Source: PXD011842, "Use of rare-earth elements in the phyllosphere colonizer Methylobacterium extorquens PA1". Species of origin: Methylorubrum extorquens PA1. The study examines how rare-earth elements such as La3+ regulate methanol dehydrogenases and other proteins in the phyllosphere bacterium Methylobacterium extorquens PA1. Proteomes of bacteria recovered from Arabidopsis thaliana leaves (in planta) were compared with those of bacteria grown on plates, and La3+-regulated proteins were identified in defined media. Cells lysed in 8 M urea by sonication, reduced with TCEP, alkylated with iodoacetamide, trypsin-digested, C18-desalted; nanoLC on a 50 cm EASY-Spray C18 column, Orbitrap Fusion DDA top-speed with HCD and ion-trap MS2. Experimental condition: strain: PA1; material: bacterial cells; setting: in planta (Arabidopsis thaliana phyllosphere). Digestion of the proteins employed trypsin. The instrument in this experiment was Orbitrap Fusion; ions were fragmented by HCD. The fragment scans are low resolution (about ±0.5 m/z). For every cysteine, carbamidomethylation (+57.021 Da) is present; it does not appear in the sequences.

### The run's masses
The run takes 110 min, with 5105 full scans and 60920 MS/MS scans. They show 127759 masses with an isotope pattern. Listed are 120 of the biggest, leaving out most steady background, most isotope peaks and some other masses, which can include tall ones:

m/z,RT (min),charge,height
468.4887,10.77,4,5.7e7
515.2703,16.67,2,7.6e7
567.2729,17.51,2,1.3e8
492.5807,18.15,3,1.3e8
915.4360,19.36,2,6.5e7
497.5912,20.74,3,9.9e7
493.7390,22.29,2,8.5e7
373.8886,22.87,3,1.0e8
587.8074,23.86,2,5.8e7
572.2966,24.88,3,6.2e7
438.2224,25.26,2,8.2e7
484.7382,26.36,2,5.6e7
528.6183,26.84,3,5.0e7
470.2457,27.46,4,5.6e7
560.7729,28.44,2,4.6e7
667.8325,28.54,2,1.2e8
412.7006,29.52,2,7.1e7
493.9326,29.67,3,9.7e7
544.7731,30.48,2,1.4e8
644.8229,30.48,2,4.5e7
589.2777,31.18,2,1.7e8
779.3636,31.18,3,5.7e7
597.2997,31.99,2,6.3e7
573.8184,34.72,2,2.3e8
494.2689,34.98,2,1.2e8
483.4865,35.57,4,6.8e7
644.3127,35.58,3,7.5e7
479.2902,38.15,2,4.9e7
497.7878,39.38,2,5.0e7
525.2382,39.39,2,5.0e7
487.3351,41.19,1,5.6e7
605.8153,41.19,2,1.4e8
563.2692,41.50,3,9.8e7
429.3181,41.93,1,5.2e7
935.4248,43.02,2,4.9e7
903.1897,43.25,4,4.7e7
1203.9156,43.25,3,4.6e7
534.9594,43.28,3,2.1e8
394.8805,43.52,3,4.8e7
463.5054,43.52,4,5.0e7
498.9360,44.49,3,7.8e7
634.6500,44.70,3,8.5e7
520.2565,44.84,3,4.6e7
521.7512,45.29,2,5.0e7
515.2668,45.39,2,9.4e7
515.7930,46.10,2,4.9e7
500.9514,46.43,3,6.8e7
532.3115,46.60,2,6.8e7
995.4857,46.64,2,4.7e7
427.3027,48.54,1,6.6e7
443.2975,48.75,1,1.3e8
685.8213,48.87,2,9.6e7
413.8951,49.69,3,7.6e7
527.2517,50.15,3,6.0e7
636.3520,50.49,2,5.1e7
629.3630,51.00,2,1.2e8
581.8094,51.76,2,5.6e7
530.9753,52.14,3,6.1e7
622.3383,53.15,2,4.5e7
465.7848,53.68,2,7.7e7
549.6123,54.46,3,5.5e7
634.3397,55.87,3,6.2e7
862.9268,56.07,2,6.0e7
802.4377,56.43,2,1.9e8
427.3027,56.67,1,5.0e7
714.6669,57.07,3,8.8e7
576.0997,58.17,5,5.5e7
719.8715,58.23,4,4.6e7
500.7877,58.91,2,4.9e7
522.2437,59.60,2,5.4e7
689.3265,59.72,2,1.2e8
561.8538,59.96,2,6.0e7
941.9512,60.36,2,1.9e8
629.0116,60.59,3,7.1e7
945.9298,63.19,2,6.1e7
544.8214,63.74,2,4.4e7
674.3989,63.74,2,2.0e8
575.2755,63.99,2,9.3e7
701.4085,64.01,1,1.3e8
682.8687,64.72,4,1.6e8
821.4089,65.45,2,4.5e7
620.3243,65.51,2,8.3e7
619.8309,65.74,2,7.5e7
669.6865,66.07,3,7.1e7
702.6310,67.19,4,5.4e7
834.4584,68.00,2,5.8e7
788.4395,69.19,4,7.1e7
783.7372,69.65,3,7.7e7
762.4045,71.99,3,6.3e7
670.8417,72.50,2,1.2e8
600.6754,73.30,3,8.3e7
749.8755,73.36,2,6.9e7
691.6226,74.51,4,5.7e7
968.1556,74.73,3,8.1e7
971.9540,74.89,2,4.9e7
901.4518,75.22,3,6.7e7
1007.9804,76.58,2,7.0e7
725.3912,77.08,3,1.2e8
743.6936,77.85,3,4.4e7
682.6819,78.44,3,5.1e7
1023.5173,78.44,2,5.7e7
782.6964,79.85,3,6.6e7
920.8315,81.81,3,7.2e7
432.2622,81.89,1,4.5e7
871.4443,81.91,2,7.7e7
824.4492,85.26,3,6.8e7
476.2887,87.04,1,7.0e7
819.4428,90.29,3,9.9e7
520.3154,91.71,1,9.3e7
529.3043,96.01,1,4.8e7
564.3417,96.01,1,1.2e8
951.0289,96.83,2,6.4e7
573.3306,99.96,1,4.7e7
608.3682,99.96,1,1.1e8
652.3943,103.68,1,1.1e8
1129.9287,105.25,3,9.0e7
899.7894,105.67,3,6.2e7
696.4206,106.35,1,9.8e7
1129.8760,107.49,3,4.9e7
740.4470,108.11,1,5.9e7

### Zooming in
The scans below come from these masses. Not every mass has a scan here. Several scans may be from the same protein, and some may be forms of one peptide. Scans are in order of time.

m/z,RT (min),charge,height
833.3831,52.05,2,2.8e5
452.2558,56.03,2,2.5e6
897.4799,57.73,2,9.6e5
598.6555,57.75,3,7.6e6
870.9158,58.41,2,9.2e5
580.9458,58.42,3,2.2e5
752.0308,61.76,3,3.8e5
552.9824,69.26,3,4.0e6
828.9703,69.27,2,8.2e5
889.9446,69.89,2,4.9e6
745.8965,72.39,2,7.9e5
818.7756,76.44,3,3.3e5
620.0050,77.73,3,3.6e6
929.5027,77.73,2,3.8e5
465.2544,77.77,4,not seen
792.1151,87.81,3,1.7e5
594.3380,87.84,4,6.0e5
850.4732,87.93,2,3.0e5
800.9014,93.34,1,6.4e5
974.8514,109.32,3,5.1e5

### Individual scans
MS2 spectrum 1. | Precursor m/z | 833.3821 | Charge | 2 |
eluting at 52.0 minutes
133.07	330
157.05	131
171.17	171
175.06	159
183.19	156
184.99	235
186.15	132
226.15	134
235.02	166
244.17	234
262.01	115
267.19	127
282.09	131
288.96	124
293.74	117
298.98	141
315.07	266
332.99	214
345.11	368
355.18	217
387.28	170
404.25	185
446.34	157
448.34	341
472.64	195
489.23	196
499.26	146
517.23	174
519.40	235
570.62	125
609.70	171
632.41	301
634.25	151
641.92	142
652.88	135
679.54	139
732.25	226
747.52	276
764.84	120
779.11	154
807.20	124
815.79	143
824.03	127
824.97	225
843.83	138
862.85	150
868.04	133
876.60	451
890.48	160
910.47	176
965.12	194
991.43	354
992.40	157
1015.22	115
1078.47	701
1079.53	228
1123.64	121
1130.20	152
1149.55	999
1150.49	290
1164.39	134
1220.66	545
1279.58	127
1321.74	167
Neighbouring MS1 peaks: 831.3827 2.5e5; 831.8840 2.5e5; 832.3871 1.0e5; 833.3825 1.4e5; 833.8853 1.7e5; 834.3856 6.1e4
Rank 1: LACTAASDEDLACLR (very high)
Peak identities:
157.05  a2+ or y1-H2O+
175.06  y1+
184.99  b2+
345.11  b3+
446.34  b4+
448.34  y3+
489.23  a5+
499.26  b5-H2O+
517.23  b5+
519.40  y4+
632.41  y5+
747.52  y6+
876.60  y7+
991.43  y8+
992.40  y8+ iso1
1078.47  y9+
1079.53  y9+ iso1
1149.55  y10+
1150.49  y10+ iso1
1220.66  y11+
1321.74  y12+

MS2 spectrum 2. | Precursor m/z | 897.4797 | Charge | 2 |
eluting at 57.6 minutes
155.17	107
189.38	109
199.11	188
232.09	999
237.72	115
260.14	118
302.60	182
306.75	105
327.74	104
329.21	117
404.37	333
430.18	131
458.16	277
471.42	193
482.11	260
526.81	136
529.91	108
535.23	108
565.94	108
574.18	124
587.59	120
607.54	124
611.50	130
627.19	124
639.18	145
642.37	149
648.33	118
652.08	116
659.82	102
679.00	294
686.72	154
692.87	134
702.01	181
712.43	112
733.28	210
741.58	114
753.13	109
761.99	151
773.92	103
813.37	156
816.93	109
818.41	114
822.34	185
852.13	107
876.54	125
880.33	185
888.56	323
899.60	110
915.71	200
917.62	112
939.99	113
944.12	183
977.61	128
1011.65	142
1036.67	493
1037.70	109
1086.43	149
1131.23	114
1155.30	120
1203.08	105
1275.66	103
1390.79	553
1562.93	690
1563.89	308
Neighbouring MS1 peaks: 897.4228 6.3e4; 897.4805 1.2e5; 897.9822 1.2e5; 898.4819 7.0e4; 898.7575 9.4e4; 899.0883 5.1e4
Rank 1: SAVLEAAVPAPLRDGDGR (high)
Peak identities:
232.09  y2+
329.21  y3-H2O+
404.37  y4+
642.37  b7+
712.43  y14++
741.58  b8+
818.41  y16++
888.56  precursor-H2O++
1275.66  b13+
1390.79  b14+
1562.93  b16+
1563.89  b16+ iso1

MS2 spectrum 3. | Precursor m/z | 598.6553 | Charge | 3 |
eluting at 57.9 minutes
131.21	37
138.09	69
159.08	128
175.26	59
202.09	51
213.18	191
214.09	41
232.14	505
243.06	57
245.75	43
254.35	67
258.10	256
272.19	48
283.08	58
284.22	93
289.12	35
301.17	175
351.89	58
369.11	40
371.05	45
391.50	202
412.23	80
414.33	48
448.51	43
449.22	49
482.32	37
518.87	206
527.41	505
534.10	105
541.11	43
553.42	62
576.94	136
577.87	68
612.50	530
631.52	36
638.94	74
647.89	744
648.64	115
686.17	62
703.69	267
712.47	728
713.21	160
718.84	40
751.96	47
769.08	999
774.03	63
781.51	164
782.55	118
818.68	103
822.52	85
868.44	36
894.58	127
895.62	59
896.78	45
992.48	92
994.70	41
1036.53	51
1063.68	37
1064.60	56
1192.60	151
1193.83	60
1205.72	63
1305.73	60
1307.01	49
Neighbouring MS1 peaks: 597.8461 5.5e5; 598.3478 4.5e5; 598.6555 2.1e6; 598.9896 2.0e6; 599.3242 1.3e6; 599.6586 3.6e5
Same neutral mass as scan 2, at another charge and at about the same time. The peaks in common include scan 2's y2+, y14++ and y16++.
Rank 1: SAVLEAAVPAPLRDGDGR (very high)
Peak identities:
131.21  a2+
159.08  b2+
175.26  y1+
232.14  y2+
258.10  b3+
482.32  b5-H2O+
527.41  y10++
553.42  b6-H2O+
576.94  y11++
612.50  y12++
647.89  y13++
703.69  y14-H2O++ or y14-NH3++
712.47  y14++
769.08  y15++
818.68  y16++
868.44  y8-NH3+
1036.53  y10-NH3+

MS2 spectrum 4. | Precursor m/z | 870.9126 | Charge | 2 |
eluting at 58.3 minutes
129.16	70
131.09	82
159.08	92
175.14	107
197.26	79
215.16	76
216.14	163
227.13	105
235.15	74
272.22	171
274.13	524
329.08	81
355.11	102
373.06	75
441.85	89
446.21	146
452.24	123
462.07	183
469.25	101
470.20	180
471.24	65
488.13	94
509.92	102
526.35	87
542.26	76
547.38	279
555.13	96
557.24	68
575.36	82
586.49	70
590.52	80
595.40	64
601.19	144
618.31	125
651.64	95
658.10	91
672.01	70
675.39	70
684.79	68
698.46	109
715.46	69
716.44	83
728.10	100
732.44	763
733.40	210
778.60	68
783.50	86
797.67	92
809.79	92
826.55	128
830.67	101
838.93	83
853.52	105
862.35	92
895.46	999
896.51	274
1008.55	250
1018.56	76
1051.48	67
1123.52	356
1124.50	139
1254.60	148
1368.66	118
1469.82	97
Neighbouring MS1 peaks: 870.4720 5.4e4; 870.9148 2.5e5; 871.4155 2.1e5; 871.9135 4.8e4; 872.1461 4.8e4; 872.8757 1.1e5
Rank 1: SAITNMDIYGQTGDVR (very high)
Peak identities:
131.09  a2+
159.08  b2+
175.14  y1+
272.22  b3+
274.13  y2+
446.21  y4+
469.25  b5-H2O+
470.20  b5-NH3+
471.24  b5-NH3+ iso1
547.38  y5+
601.19  b6-NH3+
618.31  b6+
675.39  y6+
684.79  y12++
716.44  b7-NH3+
732.44  y7+
733.40  b7+
895.46  y8+
896.51  y8+ iso1
1008.55  y9+
1123.52  y10+
1124.50  y10+ iso1
1254.60  y11+
1368.66  y12+
1469.82  y13+

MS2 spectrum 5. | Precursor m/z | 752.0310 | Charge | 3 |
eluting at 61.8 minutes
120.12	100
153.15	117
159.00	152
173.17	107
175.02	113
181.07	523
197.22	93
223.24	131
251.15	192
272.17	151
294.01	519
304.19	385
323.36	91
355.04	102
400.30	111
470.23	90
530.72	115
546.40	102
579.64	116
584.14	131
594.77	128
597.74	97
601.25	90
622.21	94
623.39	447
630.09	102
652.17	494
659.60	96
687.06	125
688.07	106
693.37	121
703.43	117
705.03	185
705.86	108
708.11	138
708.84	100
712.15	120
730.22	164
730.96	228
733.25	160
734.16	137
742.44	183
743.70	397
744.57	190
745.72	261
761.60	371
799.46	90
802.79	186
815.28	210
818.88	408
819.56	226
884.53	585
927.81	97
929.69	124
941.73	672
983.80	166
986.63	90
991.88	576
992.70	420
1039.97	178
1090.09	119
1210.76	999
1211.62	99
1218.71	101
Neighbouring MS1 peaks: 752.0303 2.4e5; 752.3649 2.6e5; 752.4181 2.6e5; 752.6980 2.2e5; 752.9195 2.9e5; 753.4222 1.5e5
Against scan 4, the neutral mass is about 513.26 Da heavier. Shared peaks include that scan's b2+, b3+, b7+ and y1+. Moved by the same mass, divided by the ion's charge: scan 4's y12++ to 941.73 (y16++ here).
Rank 1: SAITNMDIYGQTGDVRLDER (very high)
Peak identities:
159.00  b2+
175.02  y1+
272.17  b3+
304.19  y2+
470.23  b5-NH3+ or y12+++
546.40  y14+++
594.77  y10++
597.74  b11++
601.25  b6-NH3+
623.39  y11++
705.03  y12++
733.25  b7+
761.60  y13++
818.88  y14++
884.53  y15++
941.73  y16++
991.88  y17++

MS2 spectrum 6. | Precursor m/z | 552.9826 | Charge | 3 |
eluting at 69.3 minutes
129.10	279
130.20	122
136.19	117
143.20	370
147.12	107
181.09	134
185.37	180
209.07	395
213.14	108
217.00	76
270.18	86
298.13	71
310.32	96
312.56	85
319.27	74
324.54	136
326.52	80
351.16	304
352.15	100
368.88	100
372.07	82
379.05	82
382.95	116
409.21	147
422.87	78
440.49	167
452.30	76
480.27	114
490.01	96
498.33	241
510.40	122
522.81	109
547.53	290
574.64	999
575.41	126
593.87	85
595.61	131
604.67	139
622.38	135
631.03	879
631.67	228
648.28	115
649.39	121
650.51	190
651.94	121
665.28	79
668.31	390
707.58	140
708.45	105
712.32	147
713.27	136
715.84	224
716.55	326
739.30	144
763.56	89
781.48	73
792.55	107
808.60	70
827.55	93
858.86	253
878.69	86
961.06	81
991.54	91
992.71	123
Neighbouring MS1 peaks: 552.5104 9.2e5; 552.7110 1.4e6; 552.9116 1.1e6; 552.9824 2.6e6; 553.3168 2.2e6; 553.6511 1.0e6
Rank 1: EPGLIRPLLDAYTAK (very high)
Peak identities:
129.10  y1-H2O+
136.19  Y immonium
147.12  y1+
209.07  b2-H2O+
319.27  y3+
574.64  y10++
631.03  y11++
648.28  b6-H2O+
649.39  b6-NH3+
668.31  y6+
715.84  y13++
763.56  b7+
781.48  y7+
991.54  y9+

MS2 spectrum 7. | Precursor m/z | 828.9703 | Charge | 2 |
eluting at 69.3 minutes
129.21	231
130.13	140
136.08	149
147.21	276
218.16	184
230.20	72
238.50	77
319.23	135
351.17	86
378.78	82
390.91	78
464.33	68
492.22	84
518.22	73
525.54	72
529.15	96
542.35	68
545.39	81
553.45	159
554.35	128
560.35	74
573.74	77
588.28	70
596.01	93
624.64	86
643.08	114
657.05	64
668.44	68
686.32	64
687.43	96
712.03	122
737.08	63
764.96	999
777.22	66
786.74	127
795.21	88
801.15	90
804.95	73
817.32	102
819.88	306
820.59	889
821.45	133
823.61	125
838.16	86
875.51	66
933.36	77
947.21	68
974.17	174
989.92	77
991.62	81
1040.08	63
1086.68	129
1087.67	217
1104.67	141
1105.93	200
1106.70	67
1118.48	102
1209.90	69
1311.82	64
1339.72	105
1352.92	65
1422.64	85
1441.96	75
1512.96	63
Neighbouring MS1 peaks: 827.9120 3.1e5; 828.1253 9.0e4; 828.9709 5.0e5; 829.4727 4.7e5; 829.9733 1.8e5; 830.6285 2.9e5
Same neutral mass as scan 6, in a different charge state and at about the same time. Shared peaks include scan 6's y1+, y3+, y6+ and y9+.
Rank 1: EPGLIRPLLDAYTAK (very high)
Peak identities:
129.21  y1-H2O+
136.08  Y immonium
147.21  y1+
218.16  y2+
319.23  y3+
464.33  y4-H2O+
492.22  b5-H2O+
553.45  y5+
668.44  y6+
687.43  y12++
819.88  precursor-H2O++
991.62  y9+
1086.68  b10-H2O+
1087.67  b10-NH3+
1104.67  b10+

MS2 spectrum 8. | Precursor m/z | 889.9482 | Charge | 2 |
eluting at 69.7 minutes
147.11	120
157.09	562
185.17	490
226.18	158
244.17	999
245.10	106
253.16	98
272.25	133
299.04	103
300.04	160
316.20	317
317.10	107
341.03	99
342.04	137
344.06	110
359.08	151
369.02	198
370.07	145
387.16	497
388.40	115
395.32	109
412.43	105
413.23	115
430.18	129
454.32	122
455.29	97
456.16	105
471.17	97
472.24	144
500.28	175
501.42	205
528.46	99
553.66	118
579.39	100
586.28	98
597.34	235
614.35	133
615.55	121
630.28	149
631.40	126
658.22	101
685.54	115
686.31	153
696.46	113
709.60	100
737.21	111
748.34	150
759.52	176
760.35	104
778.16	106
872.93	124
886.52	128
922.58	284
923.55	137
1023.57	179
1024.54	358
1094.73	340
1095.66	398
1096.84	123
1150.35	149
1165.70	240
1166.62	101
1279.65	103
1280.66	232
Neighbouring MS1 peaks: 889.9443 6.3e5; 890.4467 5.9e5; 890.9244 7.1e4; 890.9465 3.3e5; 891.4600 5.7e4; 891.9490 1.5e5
Rank 1: ALSDLNAATYESLADPK (very high)
Peak identities:
147.11  y1+
157.09  a2+
185.17  b2+
226.18  y2-H2O+
244.17  y2+ or a3+
272.25  b3+
359.08  y3+ or a4+
387.16  b4+
413.23  y4-NH3+
430.18  y4+
472.24  a5+
500.28  b5+
586.28  a6+
597.34  b6-NH3+
614.35  b6+
630.28  y6+
685.54  b7+
759.52  y7+
760.35  y7+ iso1
922.58  y8+
923.55  y8+ iso1
1023.57  y9+
1094.73  y10+
1165.70  y11+
1166.62  y11+ iso1
1279.65  y12+

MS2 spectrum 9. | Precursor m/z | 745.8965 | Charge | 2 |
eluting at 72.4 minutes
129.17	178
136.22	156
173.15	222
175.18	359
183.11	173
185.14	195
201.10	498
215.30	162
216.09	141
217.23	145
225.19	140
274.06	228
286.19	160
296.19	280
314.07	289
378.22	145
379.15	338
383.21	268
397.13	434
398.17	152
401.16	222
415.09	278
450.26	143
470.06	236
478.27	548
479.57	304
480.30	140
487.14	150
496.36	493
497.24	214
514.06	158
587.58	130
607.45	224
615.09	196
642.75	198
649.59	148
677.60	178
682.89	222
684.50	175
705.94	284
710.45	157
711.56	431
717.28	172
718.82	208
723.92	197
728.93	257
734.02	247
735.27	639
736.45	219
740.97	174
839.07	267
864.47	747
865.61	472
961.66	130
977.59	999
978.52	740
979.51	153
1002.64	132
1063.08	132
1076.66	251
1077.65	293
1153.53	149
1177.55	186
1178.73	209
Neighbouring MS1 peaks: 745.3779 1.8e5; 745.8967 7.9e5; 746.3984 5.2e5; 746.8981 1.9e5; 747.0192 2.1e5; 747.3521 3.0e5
Rank 1: EALTVLEQEGFVR (very high)
Peak identities:
173.15  a2+
175.18  y1+
183.11  b2-H2O+
201.10  b2+
274.06  y2+
286.19  a3+
296.19  b3-H2O+
314.07  b3+
397.13  b4-H2O+
398.17  b4-H2O+ iso1
415.09  b4+
478.27  y4+
496.36  b5-H2O+
497.24  b5-H2O+ iso1
514.06  b5+
607.45  y5+
735.27  y6+
736.45  y6+ iso1
864.47  y7+
865.61  y7+ iso1
977.59  y8+
978.52  y8+ iso1
1076.66  y9+
1177.55  y10+

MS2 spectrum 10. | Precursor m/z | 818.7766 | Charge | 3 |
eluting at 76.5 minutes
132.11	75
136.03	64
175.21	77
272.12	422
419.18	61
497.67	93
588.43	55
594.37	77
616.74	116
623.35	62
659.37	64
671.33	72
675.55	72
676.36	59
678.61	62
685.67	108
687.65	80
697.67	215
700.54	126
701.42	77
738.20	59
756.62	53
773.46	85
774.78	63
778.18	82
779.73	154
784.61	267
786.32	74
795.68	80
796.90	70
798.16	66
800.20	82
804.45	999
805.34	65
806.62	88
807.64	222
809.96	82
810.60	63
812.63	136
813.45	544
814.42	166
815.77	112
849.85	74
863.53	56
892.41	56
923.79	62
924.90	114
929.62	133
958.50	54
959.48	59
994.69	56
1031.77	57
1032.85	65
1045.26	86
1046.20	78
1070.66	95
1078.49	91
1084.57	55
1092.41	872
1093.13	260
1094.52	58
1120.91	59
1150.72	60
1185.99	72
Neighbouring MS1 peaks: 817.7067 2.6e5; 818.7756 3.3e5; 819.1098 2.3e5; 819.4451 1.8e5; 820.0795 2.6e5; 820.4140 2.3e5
Rank 1: TPIREALTVLEQEGFVRNEPR (high)
Peak identities:
175.21  y1+
272.12  y2+
616.74  y10++
671.33  y5+
685.67  b18+++
778.18  y13-H2O++
892.41  b16++
929.62  y16++
1092.41  b19++
1094.52  b10+

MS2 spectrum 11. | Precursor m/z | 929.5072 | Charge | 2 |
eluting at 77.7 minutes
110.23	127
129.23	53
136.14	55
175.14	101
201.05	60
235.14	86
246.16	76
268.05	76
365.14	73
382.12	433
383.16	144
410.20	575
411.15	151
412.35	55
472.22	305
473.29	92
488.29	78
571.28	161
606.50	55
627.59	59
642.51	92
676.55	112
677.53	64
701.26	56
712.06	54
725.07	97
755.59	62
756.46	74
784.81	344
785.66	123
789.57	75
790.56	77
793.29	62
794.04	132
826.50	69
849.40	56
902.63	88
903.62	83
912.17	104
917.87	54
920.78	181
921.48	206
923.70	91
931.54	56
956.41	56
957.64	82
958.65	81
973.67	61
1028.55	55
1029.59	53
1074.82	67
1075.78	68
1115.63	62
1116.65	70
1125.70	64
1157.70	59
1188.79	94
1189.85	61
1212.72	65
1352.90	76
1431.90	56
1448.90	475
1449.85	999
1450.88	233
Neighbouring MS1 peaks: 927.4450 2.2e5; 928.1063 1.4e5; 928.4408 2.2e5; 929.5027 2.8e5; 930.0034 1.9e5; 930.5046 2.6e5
Rank 1: SGQHPYNTALIAAFLVR (very high)
Peak identities:
110.23  H immonium
136.14  Y immonium
175.14  y1+
410.20  b4+
411.15  b4+ iso1
642.51  a6+
676.55  y6+
677.53  y6+ iso1
725.07  y13++
756.46  a7+
789.57  y7+
902.63  y8+
920.78  precursor-H2O++
921.48  precursor-NH3++
956.41  b9+
973.67  y9+
1074.82  y10+
1188.79  y11+
1189.85  y11+ iso1
1431.90  y13-NH3+
1448.90  y13+

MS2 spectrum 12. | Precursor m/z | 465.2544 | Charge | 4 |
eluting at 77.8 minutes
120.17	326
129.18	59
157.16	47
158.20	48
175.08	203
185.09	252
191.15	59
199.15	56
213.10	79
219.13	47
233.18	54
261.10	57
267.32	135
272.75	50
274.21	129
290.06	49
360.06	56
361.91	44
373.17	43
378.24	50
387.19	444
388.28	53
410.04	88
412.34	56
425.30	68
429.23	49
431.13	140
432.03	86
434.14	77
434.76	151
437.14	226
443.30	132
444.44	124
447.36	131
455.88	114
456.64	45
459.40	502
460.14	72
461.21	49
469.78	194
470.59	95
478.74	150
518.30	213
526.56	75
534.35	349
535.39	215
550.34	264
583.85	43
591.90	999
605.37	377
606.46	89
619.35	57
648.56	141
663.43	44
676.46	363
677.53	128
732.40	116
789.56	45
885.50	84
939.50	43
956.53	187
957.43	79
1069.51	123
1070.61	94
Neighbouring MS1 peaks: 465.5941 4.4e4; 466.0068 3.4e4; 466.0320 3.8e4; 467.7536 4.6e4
Same neutral mass as scan 11, at another charge and at about the same time. Recurring here: that scan's b4+, b9+, y1+, y6+ and y7+.
Rank 1: SGQHPYNTALIAAFLVR (very high)
Peak identities:
120.17  F immonium
157.16  y1-H2O+
158.20  y1-NH3+
175.08  y1+
274.21  y2+
387.19  y3+
388.28  y3+ iso1
410.04  b4+
443.30  b8++
469.78  b9-H2O++
478.74  b9++
534.35  y4+
591.90  b11++
605.37  y5+
606.46  y5+ iso1
676.46  y6+
677.53  y6+ iso1
789.56  y7+
956.53  b9+
957.43  b9+ iso1
1069.51  b10+
1070.61  b10+ iso1

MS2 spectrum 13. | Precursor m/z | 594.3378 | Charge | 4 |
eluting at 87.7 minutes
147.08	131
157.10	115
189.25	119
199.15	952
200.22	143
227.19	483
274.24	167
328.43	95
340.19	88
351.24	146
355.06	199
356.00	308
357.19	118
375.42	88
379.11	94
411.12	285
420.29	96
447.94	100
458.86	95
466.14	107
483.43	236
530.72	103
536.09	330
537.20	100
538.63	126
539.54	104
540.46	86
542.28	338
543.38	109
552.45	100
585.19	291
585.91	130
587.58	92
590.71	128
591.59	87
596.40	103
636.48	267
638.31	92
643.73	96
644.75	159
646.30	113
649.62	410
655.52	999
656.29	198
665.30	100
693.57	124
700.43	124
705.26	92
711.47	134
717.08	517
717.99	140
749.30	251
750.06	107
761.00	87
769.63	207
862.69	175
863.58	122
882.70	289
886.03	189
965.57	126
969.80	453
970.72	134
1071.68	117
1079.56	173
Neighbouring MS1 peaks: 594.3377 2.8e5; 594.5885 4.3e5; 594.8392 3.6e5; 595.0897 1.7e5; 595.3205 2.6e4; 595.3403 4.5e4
Rank 1: IIALGHSAVITDLTSNLLMHVR (very high)
Peak identities:
199.15  a2+
227.19  b2+
274.24  y2+
328.43  y5++
411.12  y3+ or b4+
536.09  y9++
542.28  y4+
543.38  y4+ iso1
587.58  b12-H2O++ or b6-H2O+
596.40  b12++
649.62  y11++ or y18-H2O+++
655.52  y5+
700.43  y12++
717.08  y20+++
862.69  b9+
863.58  b9+ iso1
882.70  y7+
969.80  y8+
970.72  y8+ iso1

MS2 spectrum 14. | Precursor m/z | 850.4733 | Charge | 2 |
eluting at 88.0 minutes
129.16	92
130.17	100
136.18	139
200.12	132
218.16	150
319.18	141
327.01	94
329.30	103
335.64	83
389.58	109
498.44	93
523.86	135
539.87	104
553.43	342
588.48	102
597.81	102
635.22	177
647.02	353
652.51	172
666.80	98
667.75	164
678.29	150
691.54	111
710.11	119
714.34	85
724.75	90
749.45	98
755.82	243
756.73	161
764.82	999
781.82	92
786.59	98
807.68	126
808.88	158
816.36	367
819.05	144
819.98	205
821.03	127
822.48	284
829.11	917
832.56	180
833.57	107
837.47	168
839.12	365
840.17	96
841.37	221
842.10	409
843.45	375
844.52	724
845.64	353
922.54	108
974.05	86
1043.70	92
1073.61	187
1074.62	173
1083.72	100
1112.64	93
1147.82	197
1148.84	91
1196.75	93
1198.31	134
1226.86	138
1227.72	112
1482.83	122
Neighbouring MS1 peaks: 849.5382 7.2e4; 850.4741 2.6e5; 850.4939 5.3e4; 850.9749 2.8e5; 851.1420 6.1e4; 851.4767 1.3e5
Rank 1: (carb)-EPGLIRPLLDAYTAK (moderate)
Peak identities:
129.16  y1-H2O+
130.17  y1-NH3+
136.18  Y immonium
200.12  y2-H2O+
218.16  y2+
319.18  y3+
327.01  b3+
553.43  y5+ or b5+
691.54  b6-H2O+
764.82  y14++
1147.82  y10+ or b10+
1482.83  b13+

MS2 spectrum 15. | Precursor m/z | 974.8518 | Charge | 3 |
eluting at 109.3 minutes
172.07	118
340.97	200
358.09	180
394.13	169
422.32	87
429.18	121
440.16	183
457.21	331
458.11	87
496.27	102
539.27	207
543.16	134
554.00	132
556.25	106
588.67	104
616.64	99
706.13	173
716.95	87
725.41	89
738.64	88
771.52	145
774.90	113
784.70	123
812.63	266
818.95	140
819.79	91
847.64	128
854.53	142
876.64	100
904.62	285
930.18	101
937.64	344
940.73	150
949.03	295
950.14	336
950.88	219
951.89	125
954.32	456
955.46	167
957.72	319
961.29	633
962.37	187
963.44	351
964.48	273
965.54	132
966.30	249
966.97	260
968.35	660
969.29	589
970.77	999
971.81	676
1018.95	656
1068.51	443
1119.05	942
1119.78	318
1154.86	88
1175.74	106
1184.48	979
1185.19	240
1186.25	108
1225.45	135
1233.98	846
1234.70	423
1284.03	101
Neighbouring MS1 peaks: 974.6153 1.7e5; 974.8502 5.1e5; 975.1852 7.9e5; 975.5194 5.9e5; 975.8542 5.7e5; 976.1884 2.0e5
Rank 1: GNADVVMTVDIGNLIELVDRDLAQPVR (high)
Peak identities:
172.07  b2+
358.09  b4+
429.18  a5+
440.16  b5-NH3+
457.21  b5+
458.11  b5+ iso1
539.27  b6-NH3+
556.25  b6+
706.13  y12++
812.63  b16-H2O++
818.95  y14++
904.62  y16++
954.32  y8+
955.46  y8+ iso1
961.29  y17++
1018.95  y18++
1068.51  y19++
1119.05  y20++
1184.48  y21++
1233.98  y22++

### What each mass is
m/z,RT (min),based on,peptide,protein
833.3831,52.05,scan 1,LACTAASDEDLACLR,"Transcriptional regulator, GntR family (A0A2N9AVZ8)"
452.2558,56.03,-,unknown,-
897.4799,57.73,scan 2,SAVLEAAVPAPLRDGDGR,Iron ABC transporter substrate-binding protein (A0A1S1PBS0)
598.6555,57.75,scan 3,SAVLEAAVPAPLRDGDGR,Iron ABC transporter substrate-binding protein (A0A1S1PBS0)
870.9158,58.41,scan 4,SAITNMDIYGQTGDVR,"Transcriptional regulator, GntR family (A0A2N9AVZ8)"
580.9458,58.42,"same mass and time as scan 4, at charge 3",SAITNMDIYGQTGDVR,"Transcriptional regulator, GntR family (A0A2N9AVZ8)"
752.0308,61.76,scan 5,SAITNMDIYGQTGDVRLDER,"Transcriptional regulator, GntR family (A0A2N9AVZ8)"
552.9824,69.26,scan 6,EPGLIRPLLDAYTAK,Iron ABC transporter substrate-binding protein (A0A1S1PBS0)
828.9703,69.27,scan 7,EPGLIRPLLDAYTAK,Iron ABC transporter substrate-binding protein (A0A1S1PBS0)
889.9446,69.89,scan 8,ALSDLNAATYESLADPK,Iron ABC transporter substrate-binding protein (A0A1S1PBS0)
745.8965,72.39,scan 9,EALTVLEQEGFVR,"Transcriptional regulator, GntR family (A0A2N9AVZ8)"
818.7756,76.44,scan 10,TPIREALTVLEQEGFVRNEPR,"Transcriptional regulator, GntR family (A0A2N9AVZ8)"
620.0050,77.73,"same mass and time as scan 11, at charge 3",SGQHPYNTALIAAFLVR,Iron ABC transporter substrate-binding protein (A0A1S1PBS0)
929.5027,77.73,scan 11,SGQHPYNTALIAAFLVR,Iron ABC transporter substrate-binding protein (A0A1S1PBS0)
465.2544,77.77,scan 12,SGQHPYNTALIAAFLVR,Iron ABC transporter substrate-binding protein (A0A1S1PBS0)
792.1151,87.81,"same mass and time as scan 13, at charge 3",IIALGHSAVITDLTSNLLMHVR,"Transcriptional regulator, GntR family (A0A2N9AVZ8)"
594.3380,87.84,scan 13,IIALGHSAVITDLTSNLLMHVR,"Transcriptional regulator, GntR family (A0A2N9AVZ8)"
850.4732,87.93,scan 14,(carb)-EPGLIRPLLDAYTAK (uncertain),"Iron ABC transporter substrate-binding protein (A0A1S1PBS0), if the peptide is right"
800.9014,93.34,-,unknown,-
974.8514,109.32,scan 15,GNADVVMTVDIGNLIELVDRDLAQPVR,Iron ABC transporter substrate-binding protein (A0A1S1PBS0)

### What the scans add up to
- Scans 1, 4, 5, 9, 10 and 13: 6 peptides of Transcriptional regulator, GntR family (TK0001_4912, A0A2N9AVZ8, Methylorubrum extorquens). These scans cover residues 48-67, 78-98, 128-142 and 171-192 of its 250 residues.
- Scans 2, 3, 6, 7, 8, 11, 12 and 15: 5 peptides of Iron ABC transporter substrate-binding protein (BK022_05470, A0A1S1PBS0, Methylorubrum extorquens). These scans cover residues 35-49, 74-118, 134-150 and 159-175 of its 341 residues. Scan 14 may belong here too.